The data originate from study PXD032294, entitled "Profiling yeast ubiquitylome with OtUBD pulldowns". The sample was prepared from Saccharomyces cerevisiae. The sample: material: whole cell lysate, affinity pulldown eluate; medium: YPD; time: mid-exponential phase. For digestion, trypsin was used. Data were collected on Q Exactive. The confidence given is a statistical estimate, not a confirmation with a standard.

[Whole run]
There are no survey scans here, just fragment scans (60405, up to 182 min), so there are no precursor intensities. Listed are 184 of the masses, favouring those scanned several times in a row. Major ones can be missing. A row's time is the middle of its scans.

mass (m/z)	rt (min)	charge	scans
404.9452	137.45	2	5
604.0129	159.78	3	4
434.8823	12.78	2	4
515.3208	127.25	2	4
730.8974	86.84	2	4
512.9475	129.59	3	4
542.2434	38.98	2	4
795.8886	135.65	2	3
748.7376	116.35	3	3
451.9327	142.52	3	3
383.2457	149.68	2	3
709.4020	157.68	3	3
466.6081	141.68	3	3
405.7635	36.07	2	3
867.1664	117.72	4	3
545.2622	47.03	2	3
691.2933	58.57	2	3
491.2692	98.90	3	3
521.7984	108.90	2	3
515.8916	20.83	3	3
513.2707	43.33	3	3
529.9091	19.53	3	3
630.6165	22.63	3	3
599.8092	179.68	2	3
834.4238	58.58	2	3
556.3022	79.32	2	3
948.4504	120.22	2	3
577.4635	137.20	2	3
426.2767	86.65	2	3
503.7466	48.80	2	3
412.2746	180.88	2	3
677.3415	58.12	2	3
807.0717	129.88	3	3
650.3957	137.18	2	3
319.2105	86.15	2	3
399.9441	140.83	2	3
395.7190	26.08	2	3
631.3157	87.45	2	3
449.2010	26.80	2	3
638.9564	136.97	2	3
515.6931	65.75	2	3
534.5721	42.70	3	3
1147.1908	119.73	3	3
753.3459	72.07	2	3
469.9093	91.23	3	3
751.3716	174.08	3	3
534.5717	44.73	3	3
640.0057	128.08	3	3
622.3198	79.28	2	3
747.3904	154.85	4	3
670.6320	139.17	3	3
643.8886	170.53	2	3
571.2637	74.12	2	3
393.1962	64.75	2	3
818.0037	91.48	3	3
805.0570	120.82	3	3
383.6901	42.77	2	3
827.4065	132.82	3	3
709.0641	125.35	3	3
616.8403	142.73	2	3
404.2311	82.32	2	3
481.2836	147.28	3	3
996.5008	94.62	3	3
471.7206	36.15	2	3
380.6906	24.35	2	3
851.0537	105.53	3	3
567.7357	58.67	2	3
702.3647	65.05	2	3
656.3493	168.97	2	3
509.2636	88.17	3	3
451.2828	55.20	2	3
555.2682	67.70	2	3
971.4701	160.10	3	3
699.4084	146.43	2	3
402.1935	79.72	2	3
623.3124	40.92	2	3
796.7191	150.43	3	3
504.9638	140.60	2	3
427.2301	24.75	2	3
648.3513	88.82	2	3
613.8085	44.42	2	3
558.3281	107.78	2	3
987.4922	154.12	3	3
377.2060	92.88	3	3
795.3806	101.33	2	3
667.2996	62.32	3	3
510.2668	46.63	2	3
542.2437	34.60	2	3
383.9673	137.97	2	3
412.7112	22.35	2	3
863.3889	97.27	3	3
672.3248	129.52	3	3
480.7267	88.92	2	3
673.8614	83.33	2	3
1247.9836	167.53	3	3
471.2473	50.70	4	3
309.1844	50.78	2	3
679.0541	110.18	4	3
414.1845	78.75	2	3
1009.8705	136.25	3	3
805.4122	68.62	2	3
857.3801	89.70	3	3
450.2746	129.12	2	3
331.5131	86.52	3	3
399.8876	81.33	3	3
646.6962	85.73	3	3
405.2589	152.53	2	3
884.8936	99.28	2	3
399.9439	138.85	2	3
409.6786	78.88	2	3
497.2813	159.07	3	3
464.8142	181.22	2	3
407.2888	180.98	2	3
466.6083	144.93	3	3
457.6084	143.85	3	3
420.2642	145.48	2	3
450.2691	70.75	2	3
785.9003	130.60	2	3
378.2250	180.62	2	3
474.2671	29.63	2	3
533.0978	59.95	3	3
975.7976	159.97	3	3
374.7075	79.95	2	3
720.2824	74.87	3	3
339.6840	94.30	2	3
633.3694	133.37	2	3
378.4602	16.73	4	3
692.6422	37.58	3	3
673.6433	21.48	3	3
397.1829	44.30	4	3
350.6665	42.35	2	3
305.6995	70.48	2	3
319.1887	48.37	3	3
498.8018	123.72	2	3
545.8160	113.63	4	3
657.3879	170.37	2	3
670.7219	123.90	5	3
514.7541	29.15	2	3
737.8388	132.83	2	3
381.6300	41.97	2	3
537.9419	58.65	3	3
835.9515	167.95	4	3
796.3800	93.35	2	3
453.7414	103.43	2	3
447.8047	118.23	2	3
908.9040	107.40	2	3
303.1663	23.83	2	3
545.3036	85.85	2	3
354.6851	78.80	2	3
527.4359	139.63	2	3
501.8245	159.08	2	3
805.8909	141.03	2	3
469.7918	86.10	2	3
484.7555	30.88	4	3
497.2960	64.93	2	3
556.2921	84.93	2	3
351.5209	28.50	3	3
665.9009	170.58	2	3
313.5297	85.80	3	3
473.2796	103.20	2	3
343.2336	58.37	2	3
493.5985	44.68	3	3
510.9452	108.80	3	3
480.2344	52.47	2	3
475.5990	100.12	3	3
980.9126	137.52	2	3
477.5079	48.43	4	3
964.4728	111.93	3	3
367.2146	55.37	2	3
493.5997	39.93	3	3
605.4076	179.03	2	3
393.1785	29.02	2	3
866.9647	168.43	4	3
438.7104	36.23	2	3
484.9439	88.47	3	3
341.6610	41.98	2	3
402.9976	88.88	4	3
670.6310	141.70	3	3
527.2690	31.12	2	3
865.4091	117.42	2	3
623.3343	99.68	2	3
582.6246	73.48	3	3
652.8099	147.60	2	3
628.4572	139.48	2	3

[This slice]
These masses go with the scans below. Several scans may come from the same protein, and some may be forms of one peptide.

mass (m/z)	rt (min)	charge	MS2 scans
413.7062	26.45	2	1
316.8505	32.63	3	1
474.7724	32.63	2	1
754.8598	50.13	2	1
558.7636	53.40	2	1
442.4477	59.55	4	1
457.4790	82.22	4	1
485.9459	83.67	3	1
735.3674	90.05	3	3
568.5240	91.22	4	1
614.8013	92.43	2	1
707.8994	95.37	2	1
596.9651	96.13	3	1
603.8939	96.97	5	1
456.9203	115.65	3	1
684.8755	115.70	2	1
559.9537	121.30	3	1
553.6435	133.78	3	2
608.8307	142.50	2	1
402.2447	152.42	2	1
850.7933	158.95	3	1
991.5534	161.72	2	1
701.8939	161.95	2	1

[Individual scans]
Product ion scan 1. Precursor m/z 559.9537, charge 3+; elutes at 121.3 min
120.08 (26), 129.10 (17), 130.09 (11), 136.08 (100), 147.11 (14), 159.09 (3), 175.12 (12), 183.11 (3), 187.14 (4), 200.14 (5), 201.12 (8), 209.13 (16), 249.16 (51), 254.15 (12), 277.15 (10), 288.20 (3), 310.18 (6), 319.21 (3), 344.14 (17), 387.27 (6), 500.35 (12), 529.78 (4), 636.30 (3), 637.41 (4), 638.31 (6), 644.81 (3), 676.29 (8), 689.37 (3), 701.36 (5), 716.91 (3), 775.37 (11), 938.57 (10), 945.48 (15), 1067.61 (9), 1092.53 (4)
Candidates:
* LYLDDLGLHNDVYK (almost certain, 99%)
Source protein: Kynurenine formamidase (BNA7, Q04066)
Interpreted peaks: {"y1-18": 129.10, "y1-17": 130.09, "immonium Y": 136.08, "y1": 147.11, "a2": 249.16, "b2": 277.15, "y2": 310.18, "internal LDD": 344.14, "y9(2+)": 529.78, "y11-17(2+)": 636.30, "y5": 638.31, "y11(2+)": 644.81, "y12(2+)": 701.36, "y6": 775.37, "y8": 945.48}

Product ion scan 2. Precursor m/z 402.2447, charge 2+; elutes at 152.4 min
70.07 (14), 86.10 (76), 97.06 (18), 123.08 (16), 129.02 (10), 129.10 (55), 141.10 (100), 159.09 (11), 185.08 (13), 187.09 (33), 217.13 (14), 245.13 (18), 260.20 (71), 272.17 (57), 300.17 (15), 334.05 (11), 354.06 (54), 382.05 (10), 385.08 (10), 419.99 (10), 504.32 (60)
Candidates:
* KGNMILK (more likely than not, 75%)
Source protein: SAGA complex/NuA4 acetyltransferase complex subunit TRA1 (TRA1, P38811), if the peptide is right
Interpreted peaks: {"immonium L/I": 86.10, "y1-18": 129.10, "y2": 260.20, "a3": 272.17, "b3": 300.17, "y4": 504.32}

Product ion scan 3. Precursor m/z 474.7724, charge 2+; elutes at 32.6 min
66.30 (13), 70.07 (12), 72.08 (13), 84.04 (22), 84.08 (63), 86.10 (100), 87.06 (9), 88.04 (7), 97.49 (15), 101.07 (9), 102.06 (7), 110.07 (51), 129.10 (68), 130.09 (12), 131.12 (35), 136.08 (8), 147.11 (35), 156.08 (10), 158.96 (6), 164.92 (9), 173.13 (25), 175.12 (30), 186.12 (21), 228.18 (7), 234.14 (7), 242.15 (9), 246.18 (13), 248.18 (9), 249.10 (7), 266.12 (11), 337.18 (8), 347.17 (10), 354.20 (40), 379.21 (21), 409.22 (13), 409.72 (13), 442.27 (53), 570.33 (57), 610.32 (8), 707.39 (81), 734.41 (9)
Candidates:
* LQHQGPLR (highly likely, 95%)
Source protein: Vacuolar protein sorting-associated protein 35 (VPS35, P34110)
Interpreted peaks: {"immonium P": 70.07, "immonium Q-17": 84.04, "immonium L/I": 86.10, "immonium Q": 101.07, "immonium H": 110.07, "y1": 175.12, "b2": 242.15, "internal QH": 266.12, "y6(2+)": 354.20, "b3": 379.21, "y7-17(2+)": 409.72, "y4": 442.27, "y5": 570.33, "y6": 707.39}

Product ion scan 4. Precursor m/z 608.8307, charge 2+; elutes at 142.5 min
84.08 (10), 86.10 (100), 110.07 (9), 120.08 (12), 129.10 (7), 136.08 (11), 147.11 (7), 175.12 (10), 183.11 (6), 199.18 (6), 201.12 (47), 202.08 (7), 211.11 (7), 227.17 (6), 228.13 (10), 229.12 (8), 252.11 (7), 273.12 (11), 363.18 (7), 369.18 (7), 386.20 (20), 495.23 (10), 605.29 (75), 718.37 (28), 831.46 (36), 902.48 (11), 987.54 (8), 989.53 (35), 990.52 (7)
Candidates:
* INSALLPAC(+45.99)LR (almost certain, 99%)
Source protein: Uncharacterized protein IRC8 (IRC8, P47046)
Interpreted peaks: {"immonium L/I": 86.10, "y1": 175.12, "internal LL-28": 199.18, "internal NS": 202.08, "b2-17": 211.11, "internal LL": 227.17, "b2": 228.13, "internal NSA": 273.12, "b4-17": 369.18, "b4": 386.20, "y5": 605.29, "y6": 718.37, "y7": 831.46, "y8": 902.48, "y9": 989.53}

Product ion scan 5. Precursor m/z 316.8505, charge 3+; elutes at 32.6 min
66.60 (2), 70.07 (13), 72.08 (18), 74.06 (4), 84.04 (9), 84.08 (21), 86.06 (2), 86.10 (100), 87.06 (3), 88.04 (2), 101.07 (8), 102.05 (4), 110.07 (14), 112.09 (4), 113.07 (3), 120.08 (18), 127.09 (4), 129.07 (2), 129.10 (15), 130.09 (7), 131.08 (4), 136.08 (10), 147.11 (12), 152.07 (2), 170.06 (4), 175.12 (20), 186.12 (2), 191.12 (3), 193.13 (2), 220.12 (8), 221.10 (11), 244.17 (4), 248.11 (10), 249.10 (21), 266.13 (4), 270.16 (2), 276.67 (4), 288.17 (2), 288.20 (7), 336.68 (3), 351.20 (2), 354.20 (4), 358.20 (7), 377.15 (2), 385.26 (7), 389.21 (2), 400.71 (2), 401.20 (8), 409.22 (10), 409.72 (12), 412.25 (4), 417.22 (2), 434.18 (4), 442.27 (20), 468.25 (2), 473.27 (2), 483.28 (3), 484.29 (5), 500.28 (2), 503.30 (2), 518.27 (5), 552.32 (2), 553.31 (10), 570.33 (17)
The same neutral mass as scan 3, in a different charge state and at about the same time. Shared peaks include scan 3's y1, y4, y5 and y6(2+).
Candidates:
* LQHQGPLR (almost certain, 99%)
Source protein: Vacuolar protein sorting-associated protein 35 (VPS35, P34110)
Interpreted peaks: {"immonium P": 70.07, "immonium Q-17": 84.04, "immonium L/I": 86.10, "immonium Q": 101.07, "immonium H": 110.07, "immonium R-17": 112.09, "y1": 175.12, "y3(2+)": 193.13, "internal QH": 266.13, "y2": 288.20, "y6(2+)": 354.20, "y3": 385.26, "y7-17(2+)": 409.72, "y4": 442.27, "y5-17": 553.31, "y5": 570.33}

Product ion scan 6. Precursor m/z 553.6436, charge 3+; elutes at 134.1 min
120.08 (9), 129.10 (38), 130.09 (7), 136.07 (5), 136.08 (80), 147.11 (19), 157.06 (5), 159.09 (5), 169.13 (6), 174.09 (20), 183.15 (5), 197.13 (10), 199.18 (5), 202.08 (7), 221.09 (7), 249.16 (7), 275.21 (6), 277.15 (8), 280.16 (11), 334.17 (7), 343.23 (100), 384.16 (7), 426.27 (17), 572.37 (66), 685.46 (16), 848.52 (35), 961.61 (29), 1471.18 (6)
Candidates:
* NSYGYIIYLPSLKK (almost certain, 99%)
Source protein: Transposon Ty1-ER1 Gag-Pol polyprotein (TY1B-ER1, Q03612) (or a close relative)
Interpreted peaks: {"y1-18": 129.10, "y1-17": 130.09, "immonium Y": 136.08, "y1": 147.11, "a2": 174.09, "b2": 202.08, "internal YG": 221.09, "internal YI-28": 249.16, "y2": 275.21, "internal YI": 277.15, "internal GYI": 334.17, "y6(2+)": 343.23, "internal YGY": 384.16, "internal PSLK": 426.27, "y5": 572.37, "y6": 685.46, "y7": 848.52, "y8": 961.61}

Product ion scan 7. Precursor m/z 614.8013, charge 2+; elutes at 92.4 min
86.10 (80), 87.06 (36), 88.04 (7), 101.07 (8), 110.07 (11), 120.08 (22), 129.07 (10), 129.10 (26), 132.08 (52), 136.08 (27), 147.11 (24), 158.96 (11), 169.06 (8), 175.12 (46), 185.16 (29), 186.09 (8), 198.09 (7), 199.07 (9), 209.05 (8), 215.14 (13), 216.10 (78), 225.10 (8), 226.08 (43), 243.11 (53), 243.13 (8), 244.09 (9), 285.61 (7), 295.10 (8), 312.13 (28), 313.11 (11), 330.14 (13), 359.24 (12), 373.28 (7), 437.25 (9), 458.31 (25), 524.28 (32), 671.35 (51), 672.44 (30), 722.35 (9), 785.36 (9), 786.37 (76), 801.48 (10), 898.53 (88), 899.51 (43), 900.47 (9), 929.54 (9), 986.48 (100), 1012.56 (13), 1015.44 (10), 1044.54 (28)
Candidates:
* NQSIDFSYVR (almost certain, 99%)
Source protein: Uncharacterized protein IRC8 (IRC8, P47046)
Interpreted peaks: {"immonium L/I": 86.10, "a1": 87.06, "immonium D": 88.04, "immonium Q": 101.07, "immonium F": 120.08, "immonium Y": 136.08, "y1": 175.12, "internal QS-18": 198.09, "internal QS": 216.10, "b2-18": 225.10, "b2-17": 226.08, "b2": 243.11, "b3-18": 312.13, "b3-17": 313.11, "b3": 330.14, "y3": 437.25, "y4": 524.28, "y5": 671.35, "y6": 786.37, "y8": 986.48}

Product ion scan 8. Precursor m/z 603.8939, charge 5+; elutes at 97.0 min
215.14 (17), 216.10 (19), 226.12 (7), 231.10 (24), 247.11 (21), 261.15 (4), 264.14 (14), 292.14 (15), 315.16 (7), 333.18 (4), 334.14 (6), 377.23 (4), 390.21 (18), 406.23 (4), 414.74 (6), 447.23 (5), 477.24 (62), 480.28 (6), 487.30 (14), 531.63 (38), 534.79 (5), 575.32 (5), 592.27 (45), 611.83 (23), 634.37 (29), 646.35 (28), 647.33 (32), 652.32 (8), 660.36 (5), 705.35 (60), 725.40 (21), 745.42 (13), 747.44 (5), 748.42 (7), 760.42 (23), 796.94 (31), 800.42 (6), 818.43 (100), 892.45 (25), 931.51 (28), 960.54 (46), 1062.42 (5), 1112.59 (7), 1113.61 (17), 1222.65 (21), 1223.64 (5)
Candidates:
* LTESTVNHTNHSDDELPGHLLLDSGASR (highly likely, 90%)
Source protein: Transposon Ty1-ER1 Gag-Pol polyprotein (TY1B-ER1, Q03612) (or a close relative)
Interpreted peaks: {"b2": 215.14, "internal TN": 216.10, "internal TE": 231.10, "internal PGH": 292.14, "internal TVN": 315.16, "y3": 333.18, "y4": 390.21, "y5": 477.24, "y10(2+)": 534.79, "y6": 592.27, "y12(2+)": 611.83, "y7": 705.35, "y8-18": 800.42, "y8": 818.43, "y9": 931.51, "y12": 1222.65}

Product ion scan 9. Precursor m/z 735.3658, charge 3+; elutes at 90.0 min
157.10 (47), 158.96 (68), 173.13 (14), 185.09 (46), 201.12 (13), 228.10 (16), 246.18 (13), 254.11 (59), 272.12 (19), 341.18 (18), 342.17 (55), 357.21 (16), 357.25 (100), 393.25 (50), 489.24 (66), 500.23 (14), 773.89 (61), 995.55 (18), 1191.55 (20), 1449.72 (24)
Candidates:
* SPSIDASPPENNSSHN(+0.98)IVPIK (more likely than not, 75%)
Source protein: Transposon Ty1-ER1 Gag-Pol polyprotein (TY1B-ER1, Q03612) (or a close relative), if the peptide is right
Interpreted peaks: {"a2": 157.10, "internal SI-28": 173.13, "b2": 185.09, "internal SI": 201.12, "b3-18": 254.11, "b3": 272.12, "y3": 357.25, "b5": 500.23, "y14(2+)": 773.89, "y9": 995.55, "y13": 1449.72}

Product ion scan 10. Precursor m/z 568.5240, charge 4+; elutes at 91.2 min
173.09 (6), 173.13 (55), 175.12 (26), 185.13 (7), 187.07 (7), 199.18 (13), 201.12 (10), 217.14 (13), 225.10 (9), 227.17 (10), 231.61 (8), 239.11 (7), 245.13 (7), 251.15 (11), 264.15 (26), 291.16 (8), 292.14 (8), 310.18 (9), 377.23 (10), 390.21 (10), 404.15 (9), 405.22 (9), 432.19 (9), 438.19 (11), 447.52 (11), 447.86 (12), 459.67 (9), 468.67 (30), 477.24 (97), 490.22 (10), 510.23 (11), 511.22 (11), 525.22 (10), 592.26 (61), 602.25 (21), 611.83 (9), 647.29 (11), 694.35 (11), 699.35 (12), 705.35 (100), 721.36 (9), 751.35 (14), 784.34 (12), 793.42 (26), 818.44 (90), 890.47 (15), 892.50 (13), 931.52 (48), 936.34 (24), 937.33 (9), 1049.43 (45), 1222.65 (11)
Relative to scan 8, the neutral mass is about 744.37 Da lighter. The peaks in common include that scan's y4, y5, y6, y7, y8, y9, y12 and y12(2+).
Candidates:
* HTNHSDDELPGHLLLDSGASR (almost certain, 99%)
Source protein: Transposon Ty1-ER1 Gag-Pol polyprotein (TY1B-ER1, Q03612) (or a close relative)
Interpreted peaks: {"y1": 175.12, "internal LL-28": 199.18, "internal HS": 225.10, "internal LL": 227.17, "b2": 239.11, "y2-17": 245.13, "internal HL": 251.15, "internal PGH": 292.14, "y4": 390.21, "b7(2+)": 404.15, "internal LPGH": 405.22, "b12(3+)": 447.52, "b12(3+) iso1": 447.86, "b8-18(2+)": 459.67, "b8(2+)": 468.67, "y5": 477.24, "b4": 490.22, "b9(2+)": 525.22, "y6": 592.26, "b11(2+)": 602.25, "y12(2+)": 611.83, "y7": 705.35, "y8": 818.44, "y9": 931.52, "b8": 936.34, "b9": 1049.43, "y12": 1222.65}

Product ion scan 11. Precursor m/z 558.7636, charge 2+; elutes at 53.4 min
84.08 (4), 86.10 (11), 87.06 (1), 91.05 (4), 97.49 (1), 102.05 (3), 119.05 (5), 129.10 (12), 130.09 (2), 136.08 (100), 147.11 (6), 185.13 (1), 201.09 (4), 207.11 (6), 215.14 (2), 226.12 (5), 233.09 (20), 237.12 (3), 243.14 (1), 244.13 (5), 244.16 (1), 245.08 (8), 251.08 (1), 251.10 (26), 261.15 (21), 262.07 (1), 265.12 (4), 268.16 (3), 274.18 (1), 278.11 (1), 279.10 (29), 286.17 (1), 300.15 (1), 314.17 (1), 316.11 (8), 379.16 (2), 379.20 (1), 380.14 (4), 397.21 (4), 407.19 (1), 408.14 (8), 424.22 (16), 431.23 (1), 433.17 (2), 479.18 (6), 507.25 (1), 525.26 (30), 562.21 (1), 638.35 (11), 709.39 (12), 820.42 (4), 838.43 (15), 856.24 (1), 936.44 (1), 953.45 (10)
Candidates:
* YDEAITYNK (almost certain, 99%)
Source protein: Transposon Ty1-ER1 Gag-Pol polyprotein (TY1B-ER1, Q03612) (or a close relative)
Interpreted peaks: {"immonium K-17": 84.08, "immonium L/I": 86.10, "immonium N": 87.06, "immonium E": 102.05, "y1-18": 129.10, "y1-17": 130.09, "immonium Y": 136.08, "y1": 147.11, "internal AI": 185.13, "internal EA": 201.09, "internal IT": 215.14, "internal TY-28": 237.12, "y2-18": 243.14, "y2-17": 244.13, "internal DE": 245.08, "a2": 251.10, "y2": 261.15, "internal TY": 265.12, "internal AIT-18": 268.16, "internal YN": 278.11, "b2": 279.10, "internal AIT": 286.17, "internal EAI": 314.17, "internal DEA": 316.11, "internal TYN": 379.16, "a3": 380.14, "y3-17": 407.19, "b3": 408.14, "y3": 424.22, "b4": 479.18, "y4-18": 507.25, "y4": 525.26, "y5": 638.35, "y6": 709.39, "y7-18": 820.42, "y7": 838.43, "y8": 953.45}

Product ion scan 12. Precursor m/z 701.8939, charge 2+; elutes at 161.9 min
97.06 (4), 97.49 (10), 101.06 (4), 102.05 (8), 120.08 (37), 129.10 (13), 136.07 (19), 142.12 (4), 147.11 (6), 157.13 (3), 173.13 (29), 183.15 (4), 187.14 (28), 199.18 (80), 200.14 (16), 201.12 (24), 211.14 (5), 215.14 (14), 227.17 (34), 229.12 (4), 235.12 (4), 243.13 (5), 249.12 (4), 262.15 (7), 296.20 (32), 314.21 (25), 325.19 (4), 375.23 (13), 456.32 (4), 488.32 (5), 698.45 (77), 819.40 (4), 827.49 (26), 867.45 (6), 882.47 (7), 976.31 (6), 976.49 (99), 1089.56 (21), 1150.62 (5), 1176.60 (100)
Candidates:
* LLSIC(+45.99)EPLIISR (almost certain, 99%)
Source protein: Vacuolar protein sorting-associated protein 35 (VPS35, P34110)
Interpreted peaks: {"immonium E": 102.05, "internal LS-28": 173.13, "internal PL-28": 183.15, "a2": 199.18, "internal LS": 201.12, "internal PL": 211.14, "b2": 227.17, "y2": 262.15, "b3-18": 296.20, "b3": 314.21, "y3": 375.23, "y4": 488.32, "y6": 698.45, "y7": 827.49, "y8": 976.49, "y9": 1089.56, "y10": 1176.60}

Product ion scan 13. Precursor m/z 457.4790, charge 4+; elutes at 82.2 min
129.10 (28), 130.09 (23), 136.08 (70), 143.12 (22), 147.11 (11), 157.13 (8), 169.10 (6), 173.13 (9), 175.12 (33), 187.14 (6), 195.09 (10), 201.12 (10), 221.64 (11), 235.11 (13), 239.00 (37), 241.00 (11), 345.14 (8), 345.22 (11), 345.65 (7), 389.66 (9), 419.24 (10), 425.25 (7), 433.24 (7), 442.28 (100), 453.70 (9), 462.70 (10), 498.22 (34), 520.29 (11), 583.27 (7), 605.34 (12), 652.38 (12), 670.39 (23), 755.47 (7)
Candidates:
* GHDGSVHSFAVQYPAVR (almost certain, 99%)
Source protein: SAGA complex/NuA4 acetyltransferase complex subunit TRA1 (TRA1, P38811)
Interpreted peaks: {"immonium Y": 136.08, "internal PA": 169.10, "y1": 175.12, "b2": 195.09, "y4(2+)": 221.64, "internal SF": 235.11, "y3": 345.22, "b7(2+)": 345.65, "y4-17": 425.25, "y4": 442.28, "b9-18(2+)": 453.70, "b9(2+)": 462.70, "b10(2+)": 498.22, "y5": 605.34}

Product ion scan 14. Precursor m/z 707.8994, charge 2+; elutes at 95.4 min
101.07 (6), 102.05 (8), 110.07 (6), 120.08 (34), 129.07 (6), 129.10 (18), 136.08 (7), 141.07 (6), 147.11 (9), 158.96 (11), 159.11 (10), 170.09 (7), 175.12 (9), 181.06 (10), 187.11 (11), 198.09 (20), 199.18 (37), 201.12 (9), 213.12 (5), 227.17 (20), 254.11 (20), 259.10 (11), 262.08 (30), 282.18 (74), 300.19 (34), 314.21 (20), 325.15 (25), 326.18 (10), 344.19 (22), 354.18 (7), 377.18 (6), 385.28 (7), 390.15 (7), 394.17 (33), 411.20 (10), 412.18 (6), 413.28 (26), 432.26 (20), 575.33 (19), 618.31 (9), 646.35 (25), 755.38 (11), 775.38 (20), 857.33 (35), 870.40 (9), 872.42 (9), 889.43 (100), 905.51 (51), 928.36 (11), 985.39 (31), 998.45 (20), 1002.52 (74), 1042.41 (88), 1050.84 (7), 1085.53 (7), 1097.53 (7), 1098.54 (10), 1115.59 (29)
Candidates:
* VSIIINEGNNTLK (almost certain, 99%)
Source protein: Uncharacterized protein IRC8 (IRC8, P47046)
Interpreted peaks: {"immonium E": 102.05, "y1-18": 129.10, "y1": 147.11, "a2": 159.11, "b2": 187.11, "b3-18": 282.18, "b3": 300.19, "internal SII": 314.21, "a4": 385.28, "b4": 413.28, "y6": 646.35, "y7": 775.38, "y8": 889.43, "y9": 1002.52, "y10": 1115.59}

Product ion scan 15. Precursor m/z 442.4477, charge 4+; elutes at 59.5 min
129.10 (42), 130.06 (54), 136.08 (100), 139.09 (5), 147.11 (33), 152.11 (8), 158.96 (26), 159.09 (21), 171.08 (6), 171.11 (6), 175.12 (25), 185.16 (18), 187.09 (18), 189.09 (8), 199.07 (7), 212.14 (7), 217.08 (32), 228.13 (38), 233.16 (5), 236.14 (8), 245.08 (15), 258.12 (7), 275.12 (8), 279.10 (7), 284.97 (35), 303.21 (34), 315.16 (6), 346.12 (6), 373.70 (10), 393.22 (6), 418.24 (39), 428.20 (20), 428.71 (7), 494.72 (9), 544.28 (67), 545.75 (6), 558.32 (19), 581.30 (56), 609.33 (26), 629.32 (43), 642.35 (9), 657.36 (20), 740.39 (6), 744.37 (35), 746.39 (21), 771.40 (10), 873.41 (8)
Candidates:
* M(+15.99)KTWDTDEYYDRK (almost certain, 99%)
Source protein: Transposon Ty1-ER1 Gag-Pol polyprotein (TY1B-ER1, Q03612) (or a close relative)
Interpreted peaks: {"y1-18": 129.10, "immonium Y": 136.08, "y1": 147.11, "y2(2+)": 152.11, "immonium W": 159.09, "b2-64": 212.14, "b2-18": 258.12, "y2": 303.21, "internal TDE": 346.12, "y3": 418.24, "y6-18(2+)": 428.20, "y7(2+)": 494.72, "y4": 581.30, "y5": 744.37, "y6": 873.41}

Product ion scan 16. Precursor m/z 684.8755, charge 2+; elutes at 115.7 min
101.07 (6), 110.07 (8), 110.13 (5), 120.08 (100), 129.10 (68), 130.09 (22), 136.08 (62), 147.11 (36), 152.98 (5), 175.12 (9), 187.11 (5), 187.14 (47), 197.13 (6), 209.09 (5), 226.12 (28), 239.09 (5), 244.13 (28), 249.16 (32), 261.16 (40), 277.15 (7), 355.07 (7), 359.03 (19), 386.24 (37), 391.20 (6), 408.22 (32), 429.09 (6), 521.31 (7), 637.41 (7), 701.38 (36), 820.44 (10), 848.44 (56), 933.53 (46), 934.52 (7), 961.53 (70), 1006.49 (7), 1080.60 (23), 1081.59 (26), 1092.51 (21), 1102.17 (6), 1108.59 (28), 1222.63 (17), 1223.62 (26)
Candidates:
* RVINSMFIFNK (almost certain, 99%)
Source protein: Transposon Ty1-ER1 Gag-Pol polyprotein (TY1B-ER1, Q03612) (or a close relative)
Interpreted peaks: {"immonium F": 120.08, "y1-18": 129.10, "y1-17": 130.09, "y1": 147.11, "y2-17": 244.13, "y2": 261.16, "b5-17(2+)": 277.15, "y3-17": 391.20, "y3": 408.22, "y4": 521.31, "b6": 701.38, "b7": 848.44, "a8": 933.53, "b8": 961.53, "a9": 1080.60, "b9": 1108.59, "b10": 1222.63, "b10 iso1": 1223.62}

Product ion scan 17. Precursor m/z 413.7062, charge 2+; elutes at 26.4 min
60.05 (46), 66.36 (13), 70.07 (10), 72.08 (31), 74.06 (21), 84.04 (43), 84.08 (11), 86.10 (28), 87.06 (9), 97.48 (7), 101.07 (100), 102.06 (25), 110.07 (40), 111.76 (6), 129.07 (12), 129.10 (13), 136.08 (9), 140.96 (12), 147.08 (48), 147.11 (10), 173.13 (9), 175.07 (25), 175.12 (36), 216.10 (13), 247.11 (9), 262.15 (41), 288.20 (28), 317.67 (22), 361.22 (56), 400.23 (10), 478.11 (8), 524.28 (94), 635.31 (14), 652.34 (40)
Candidates:
* SSQYVSR (almost certain, 99%)
Source protein: Uncharacterized protein IRC8 (IRC8, P47046)
Interpreted peaks: {"a1": 60.05, "immonium V": 72.08, "immonium Q-17": 84.04, "immonium Q": 101.07, "immonium Y": 136.08, "a2": 147.08, "b2": 175.07, "y1": 175.12, "internal SQ": 216.10, "y2": 262.15, "y5-18(2+)": 317.67, "y3": 361.22, "y4": 524.28, "y5-17": 635.31, "y5": 652.34}

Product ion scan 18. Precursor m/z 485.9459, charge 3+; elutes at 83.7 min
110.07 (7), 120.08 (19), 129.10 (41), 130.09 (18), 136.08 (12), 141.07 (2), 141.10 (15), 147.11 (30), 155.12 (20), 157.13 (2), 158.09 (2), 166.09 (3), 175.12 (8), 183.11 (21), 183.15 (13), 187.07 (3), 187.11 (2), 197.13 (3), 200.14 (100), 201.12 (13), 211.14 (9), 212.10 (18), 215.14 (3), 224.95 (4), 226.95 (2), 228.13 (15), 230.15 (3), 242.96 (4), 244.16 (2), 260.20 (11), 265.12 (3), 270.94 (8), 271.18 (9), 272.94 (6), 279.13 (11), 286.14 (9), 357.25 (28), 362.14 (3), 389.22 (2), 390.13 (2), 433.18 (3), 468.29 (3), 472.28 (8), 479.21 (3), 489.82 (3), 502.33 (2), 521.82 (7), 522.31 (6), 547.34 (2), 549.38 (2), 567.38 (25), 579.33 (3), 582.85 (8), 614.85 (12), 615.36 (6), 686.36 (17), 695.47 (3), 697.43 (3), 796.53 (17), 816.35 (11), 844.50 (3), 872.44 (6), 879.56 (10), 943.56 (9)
Candidates:
* NIADVM(+15.99)TKPLPIK (almost certain, 99%)
Source protein: Transposon Ty1-ER1 Gag-Pol polyprotein (TY1B-ER1, Q03612) (or a close relative)
Interpreted peaks: {"y1-18": 129.10, "y1-17": 130.09, "y1": 147.11, "internal PL-28": 183.15, "internal AD": 187.07, "a2": 200.14, "internal PL": 211.14, "b2": 228.13, "internal TK": 230.15, "y2": 260.20, "a3": 271.18, "internal ADV": 286.14, "y3": 357.25, "internal DVM(+15.99)": 362.14, "internal ADVM(+15.99)": 433.18, "y8(2+)": 472.28, "y9-64(2+)": 489.82, "y9(2+)": 521.82, "y10-64(2+)": 547.34, "y5": 567.38, "y10(2+)": 579.33, "y11-64(2+)": 582.85, "y11(2+)": 614.85, "y6": 695.47, "y7": 796.53, "y8-64": 879.56, "y8": 943.56}

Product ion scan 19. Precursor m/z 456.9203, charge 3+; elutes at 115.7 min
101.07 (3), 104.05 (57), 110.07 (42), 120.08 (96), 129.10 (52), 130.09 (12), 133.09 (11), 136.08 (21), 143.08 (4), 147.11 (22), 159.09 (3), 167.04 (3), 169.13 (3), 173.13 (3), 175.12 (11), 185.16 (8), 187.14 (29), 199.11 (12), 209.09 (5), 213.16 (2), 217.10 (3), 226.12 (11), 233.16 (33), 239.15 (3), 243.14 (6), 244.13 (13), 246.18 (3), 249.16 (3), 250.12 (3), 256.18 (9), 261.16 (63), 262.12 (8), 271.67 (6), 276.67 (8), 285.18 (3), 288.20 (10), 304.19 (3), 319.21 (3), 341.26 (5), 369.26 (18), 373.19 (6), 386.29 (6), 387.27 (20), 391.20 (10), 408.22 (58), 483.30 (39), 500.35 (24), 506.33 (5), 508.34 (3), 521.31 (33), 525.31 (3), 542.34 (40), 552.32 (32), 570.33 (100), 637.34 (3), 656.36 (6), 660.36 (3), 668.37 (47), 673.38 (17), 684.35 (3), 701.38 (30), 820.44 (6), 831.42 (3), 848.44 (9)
Same neutral mass as scan 16, in a different charge state and at about the same time. Recurring here: that scan's b6, b7, y1, y2, y3 and y4.
Candidates:
* RVINSMFIFNK (almost certain, 99%)
Source protein: Transposon Ty1-ER1 Gag-Pol polyprotein (TY1B-ER1, Q03612) (or a close relative)
Interpreted peaks: {"immonium M": 104.05, "b2-17(2+)": 120.08, "y1-18": 129.10, "y1-17": 130.09, "y1": 147.11, "internal VI-28": 185.16, "internal VI": 213.16, "b2-17": 239.15, "y2-18": 243.14, "y2-17": 244.13, "b2": 256.18, "y2": 261.16, "internal FN": 262.12, "b5-18(2+)": 276.67, "a3": 341.26, "b3": 369.26, "y3-17": 391.20, "y3": 408.22, "b4": 483.30, "y4": 521.31, "a5": 542.34, "b5-18": 552.32, "b5": 570.33, "y5": 668.37, "a6": 673.38, "b6-17": 684.35, "b6": 701.38, "a7": 820.44, "b7-17": 831.42, "b7": 848.44}

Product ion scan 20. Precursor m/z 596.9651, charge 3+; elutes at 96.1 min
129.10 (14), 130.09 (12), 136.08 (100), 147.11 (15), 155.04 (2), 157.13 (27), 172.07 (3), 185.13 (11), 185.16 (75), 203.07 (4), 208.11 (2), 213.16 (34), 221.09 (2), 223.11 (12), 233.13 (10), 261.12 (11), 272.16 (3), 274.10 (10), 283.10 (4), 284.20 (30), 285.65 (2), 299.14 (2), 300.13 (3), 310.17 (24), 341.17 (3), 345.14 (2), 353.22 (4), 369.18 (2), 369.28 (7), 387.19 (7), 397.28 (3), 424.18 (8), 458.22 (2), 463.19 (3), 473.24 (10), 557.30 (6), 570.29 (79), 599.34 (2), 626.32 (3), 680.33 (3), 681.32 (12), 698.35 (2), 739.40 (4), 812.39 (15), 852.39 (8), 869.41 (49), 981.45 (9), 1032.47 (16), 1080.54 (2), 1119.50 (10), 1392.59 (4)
Candidates:
* LVAISDASYGNQPYYK (about even, 50%)
* IVAISDASYGNQPYYK (about even, 50%)
Source protein: Transposon Ty1-ER1 Gag-Pol polyprotein (TY1B-ER1, Q03612) (or a close relative)
Interpreted peaks (top candidate): {"y1-18": 129.10, "y1-17": 130.09, "immonium Y": 136.08, "y1": 147.11, "internal AI-28": 157.13, "internal GN": 172.07, "internal AI": 185.13, "a2": 185.16, "internal SD": 203.07, "b2": 213.16, "internal YG": 221.09, "internal PY-28": 233.13, "internal PY": 261.12, "internal AIS": 272.16, "internal SDA": 274.10, "b3": 284.20, "y4(2+)": 285.65, "internal GNQ": 300.13, "y2": 310.17, "a4": 369.28, "internal AISD": 387.19, "b4": 397.28, "internal PYY": 424.18, "internal YGNQ": 463.19, "y3": 473.24, "y4": 570.29, "b6": 599.34, "y5-17": 681.32, "y5": 698.35, "b8-18": 739.40, "y6": 812.39, "y7-17": 852.39, "y7": 869.41, "y8": 1032.47, "y9": 1119.50, "y12": 1392.59}

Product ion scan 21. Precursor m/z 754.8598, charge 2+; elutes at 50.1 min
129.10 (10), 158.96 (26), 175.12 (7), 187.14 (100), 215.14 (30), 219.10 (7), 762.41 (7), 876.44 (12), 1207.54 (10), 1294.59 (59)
Candidates:
* TISSDENSNSSVIR (highly likely, 90%)
Source protein: Uncharacterized protein IRC8 (IRC8, P47046)
Interpreted peaks: {"y1": 175.12, "a2": 187.14, "b2": 215.14, "y7": 762.41, "y8": 876.44, "y11": 1207.54, "y12": 1294.59}

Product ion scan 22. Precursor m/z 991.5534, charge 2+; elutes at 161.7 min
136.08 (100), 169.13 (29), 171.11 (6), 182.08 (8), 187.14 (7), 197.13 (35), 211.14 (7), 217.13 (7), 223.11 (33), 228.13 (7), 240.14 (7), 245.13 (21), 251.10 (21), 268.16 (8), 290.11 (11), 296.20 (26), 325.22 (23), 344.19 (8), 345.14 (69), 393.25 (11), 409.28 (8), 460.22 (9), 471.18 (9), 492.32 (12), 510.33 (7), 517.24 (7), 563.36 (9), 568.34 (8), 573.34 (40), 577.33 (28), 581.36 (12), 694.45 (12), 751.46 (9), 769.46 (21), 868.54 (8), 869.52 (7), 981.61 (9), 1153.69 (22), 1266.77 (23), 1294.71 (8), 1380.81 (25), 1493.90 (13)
Candidates:
* FTKPVPVVLTALGGLGSYY (almost certain, 99%)
Source protein: TMEM14 protein homolog YJR085C (YJR085C, P47131)
Interpreted peaks: {"immonium Y": 136.08, "internal PV-28": 169.13, "internal LG": 171.11, "y1": 182.08, "internal PV": 197.13, "internal SY-28": 223.11, "internal LGG": 228.13, "internal SY": 251.10, "internal VPV": 296.20, "internal KPV": 325.22, "y2": 345.14, "internal PVPV": 393.25, "internal PVVL": 409.28, "y4-18": 471.18, "internal PVPVV": 492.32, "internal PVVLT": 510.33, "b11-18(2+)": 568.34, "b5": 573.34, "internal PVVLTA": 581.36, "b7-18": 751.46, "b7": 769.46, "b8": 868.54, "b9": 981.61, "b11": 1153.69, "b12": 1266.77, "y13-18": 1294.71, "b14": 1380.81, "b15": 1493.90}

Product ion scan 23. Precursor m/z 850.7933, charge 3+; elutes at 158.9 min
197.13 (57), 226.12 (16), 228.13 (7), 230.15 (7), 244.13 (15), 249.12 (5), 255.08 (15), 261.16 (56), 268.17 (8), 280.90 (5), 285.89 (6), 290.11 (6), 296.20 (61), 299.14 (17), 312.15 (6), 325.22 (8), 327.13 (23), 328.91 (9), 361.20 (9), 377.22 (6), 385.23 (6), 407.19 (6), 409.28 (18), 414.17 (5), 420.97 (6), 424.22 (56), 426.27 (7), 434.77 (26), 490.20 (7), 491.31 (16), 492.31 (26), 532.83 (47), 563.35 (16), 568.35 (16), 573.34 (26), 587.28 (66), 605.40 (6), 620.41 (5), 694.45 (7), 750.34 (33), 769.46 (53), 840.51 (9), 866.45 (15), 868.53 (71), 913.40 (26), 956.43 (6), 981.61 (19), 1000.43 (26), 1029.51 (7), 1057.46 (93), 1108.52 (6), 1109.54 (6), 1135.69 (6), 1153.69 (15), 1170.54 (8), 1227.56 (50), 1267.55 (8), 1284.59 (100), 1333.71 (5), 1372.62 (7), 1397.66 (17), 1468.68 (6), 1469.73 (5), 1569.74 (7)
Against scan 22, the neutral mass is about 568.27 Da heavier. The peaks in common include that scan's b5, b7, b8, b9 and b11. Moved by the same mass: that scan's y1 to 750.34 (y5 here), y2 to 913.40 (y6 here).
Candidates:
* FTKPVPVVLTALGGLGSYYYYNK (almost certain, 99%)
Source protein: TMEM14 protein homolog YJR085C (YJR085C, P47131)
Interpreted peaks: {"internal PV": 197.13, "internal LGG": 228.13, "internal TK": 230.15, "y2-17": 244.13, "b2": 249.12, "y2": 261.16, "internal VPV": 296.20, "internal YY-28": 299.14, "internal KPV": 325.22, "internal YY": 327.13, "b3": 377.22, "b7(2+)": 385.23, "y3-17": 407.19, "internal PVVL": 409.28, "y3": 424.22, "internal TKPV": 426.27, "b8(2+)": 434.77, "internal YYY": 490.20, "b9(2+)": 491.31, "internal PVPVV": 492.31, "b10-18(2+)": 532.83, "b11-18(2+)": 568.35, "b5": 573.34, "y4": 587.28, "internal PVPVVL": 605.40, "y5": 750.34, "b7": 769.46, "b8": 868.53, "y6": 913.40, "b9": 981.61, "y7": 1000.43, "y8": 1057.46, "b11-18": 1135.69, "b11": 1153.69, "y9": 1170.54, "y10": 1227.56, "y11-17": 1267.55, "y11": 1284.59, "y12": 1397.66, "y14": 1569.74}

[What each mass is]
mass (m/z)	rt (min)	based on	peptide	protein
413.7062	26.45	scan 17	SSQYVSR	IRC8
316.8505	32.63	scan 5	LQHQGPLR	VPS35
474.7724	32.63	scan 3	LQHQGPLR	VPS35
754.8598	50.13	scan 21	TISSDENSNSSVIR	IRC8
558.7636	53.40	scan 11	YDEAITYNK	TY1B-ER1 (or a close relative)
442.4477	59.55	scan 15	M(+15.99)KTWDTDEYYDRK	TY1B-ER1 (or a close relative)
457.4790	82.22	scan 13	GHDGSVHSFAVQYPAVR	TRA1
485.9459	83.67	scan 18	NIADVM(+15.99)TKPLPIK	TY1B-ER1 (or a close relative)
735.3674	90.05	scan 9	SPSIDASPPENNSSHN(+0.98)IVPIK (uncertain)	TY1B-ER1 (or a close relative), if the peptide is right
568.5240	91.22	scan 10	HTNHSDDELPGHLLLDSGASR	TY1B-ER1 (or a close relative)
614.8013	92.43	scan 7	NQSIDFSYVR	IRC8
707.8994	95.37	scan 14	VSIIINEGNNTLK	IRC8
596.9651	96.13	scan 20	LVAISDASYGNQPYYK (I or L uncertain)	TY1B-ER1 (or a close relative)
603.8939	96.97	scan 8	LTESTVNHTNHSDDELPGHLLLDSGASR	TY1B-ER1 (or a close relative)
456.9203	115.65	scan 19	RVINSMFIFNK	TY1B-ER1 (or a close relative)
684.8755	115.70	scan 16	RVINSMFIFNK	TY1B-ER1 (or a close relative)
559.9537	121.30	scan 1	LYLDDLGLHNDVYK	BNA7
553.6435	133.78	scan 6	NSYGYIIYLPSLKK	TY1B-ER1 (or a close relative)
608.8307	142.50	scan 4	INSALLPAC(+45.99)LR	IRC8
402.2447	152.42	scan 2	KGNMILK (uncertain)	TRA1, if the peptide is right
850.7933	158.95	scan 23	FTKPVPVVLTALGGLGSYYYYNK	YJR085C
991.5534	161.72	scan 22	FTKPVPVVLTALGGLGSYY	YJR085C
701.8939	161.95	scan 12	LLSIC(+45.99)EPLIISR	VPS35

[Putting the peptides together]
- Scans 3, 5 and 12: 2 peptides of Vacuolar protein sorting-associated protein 35 (VPS35, P34110). These scans cover residues 178-185 and 486-497 of its 944 residues.
- Scans 4, 7, 14, 17 and 21: 5 peptides of Uncharacterized protein IRC8 (IRC8, P47046). These scans cover residues 218-231, 289-295, 331-343, 368-378 and 688-697 of its 822 residues.
- Scans 6, 8, 10, 11, 15, 16, 18, 19 and 20: 8 peptides of Transposon Ty1-ER1 Gag-Pol polyprotein (TY1B-ER1, Q03612). These scans cover residues 439-466, 866-879, 1234-1242, 1264-1276, 1282-1292, 1605-1620 and 1732-1744 of its 1755 residues. Each could also come from a close relative. Scan 9 may belong here too.
- Scans 22 and 23: 2 peptides of TMEM14 protein homolog YJR085C (YJR085C, P47131). These scans cover residues 77-99 of its 105 residues.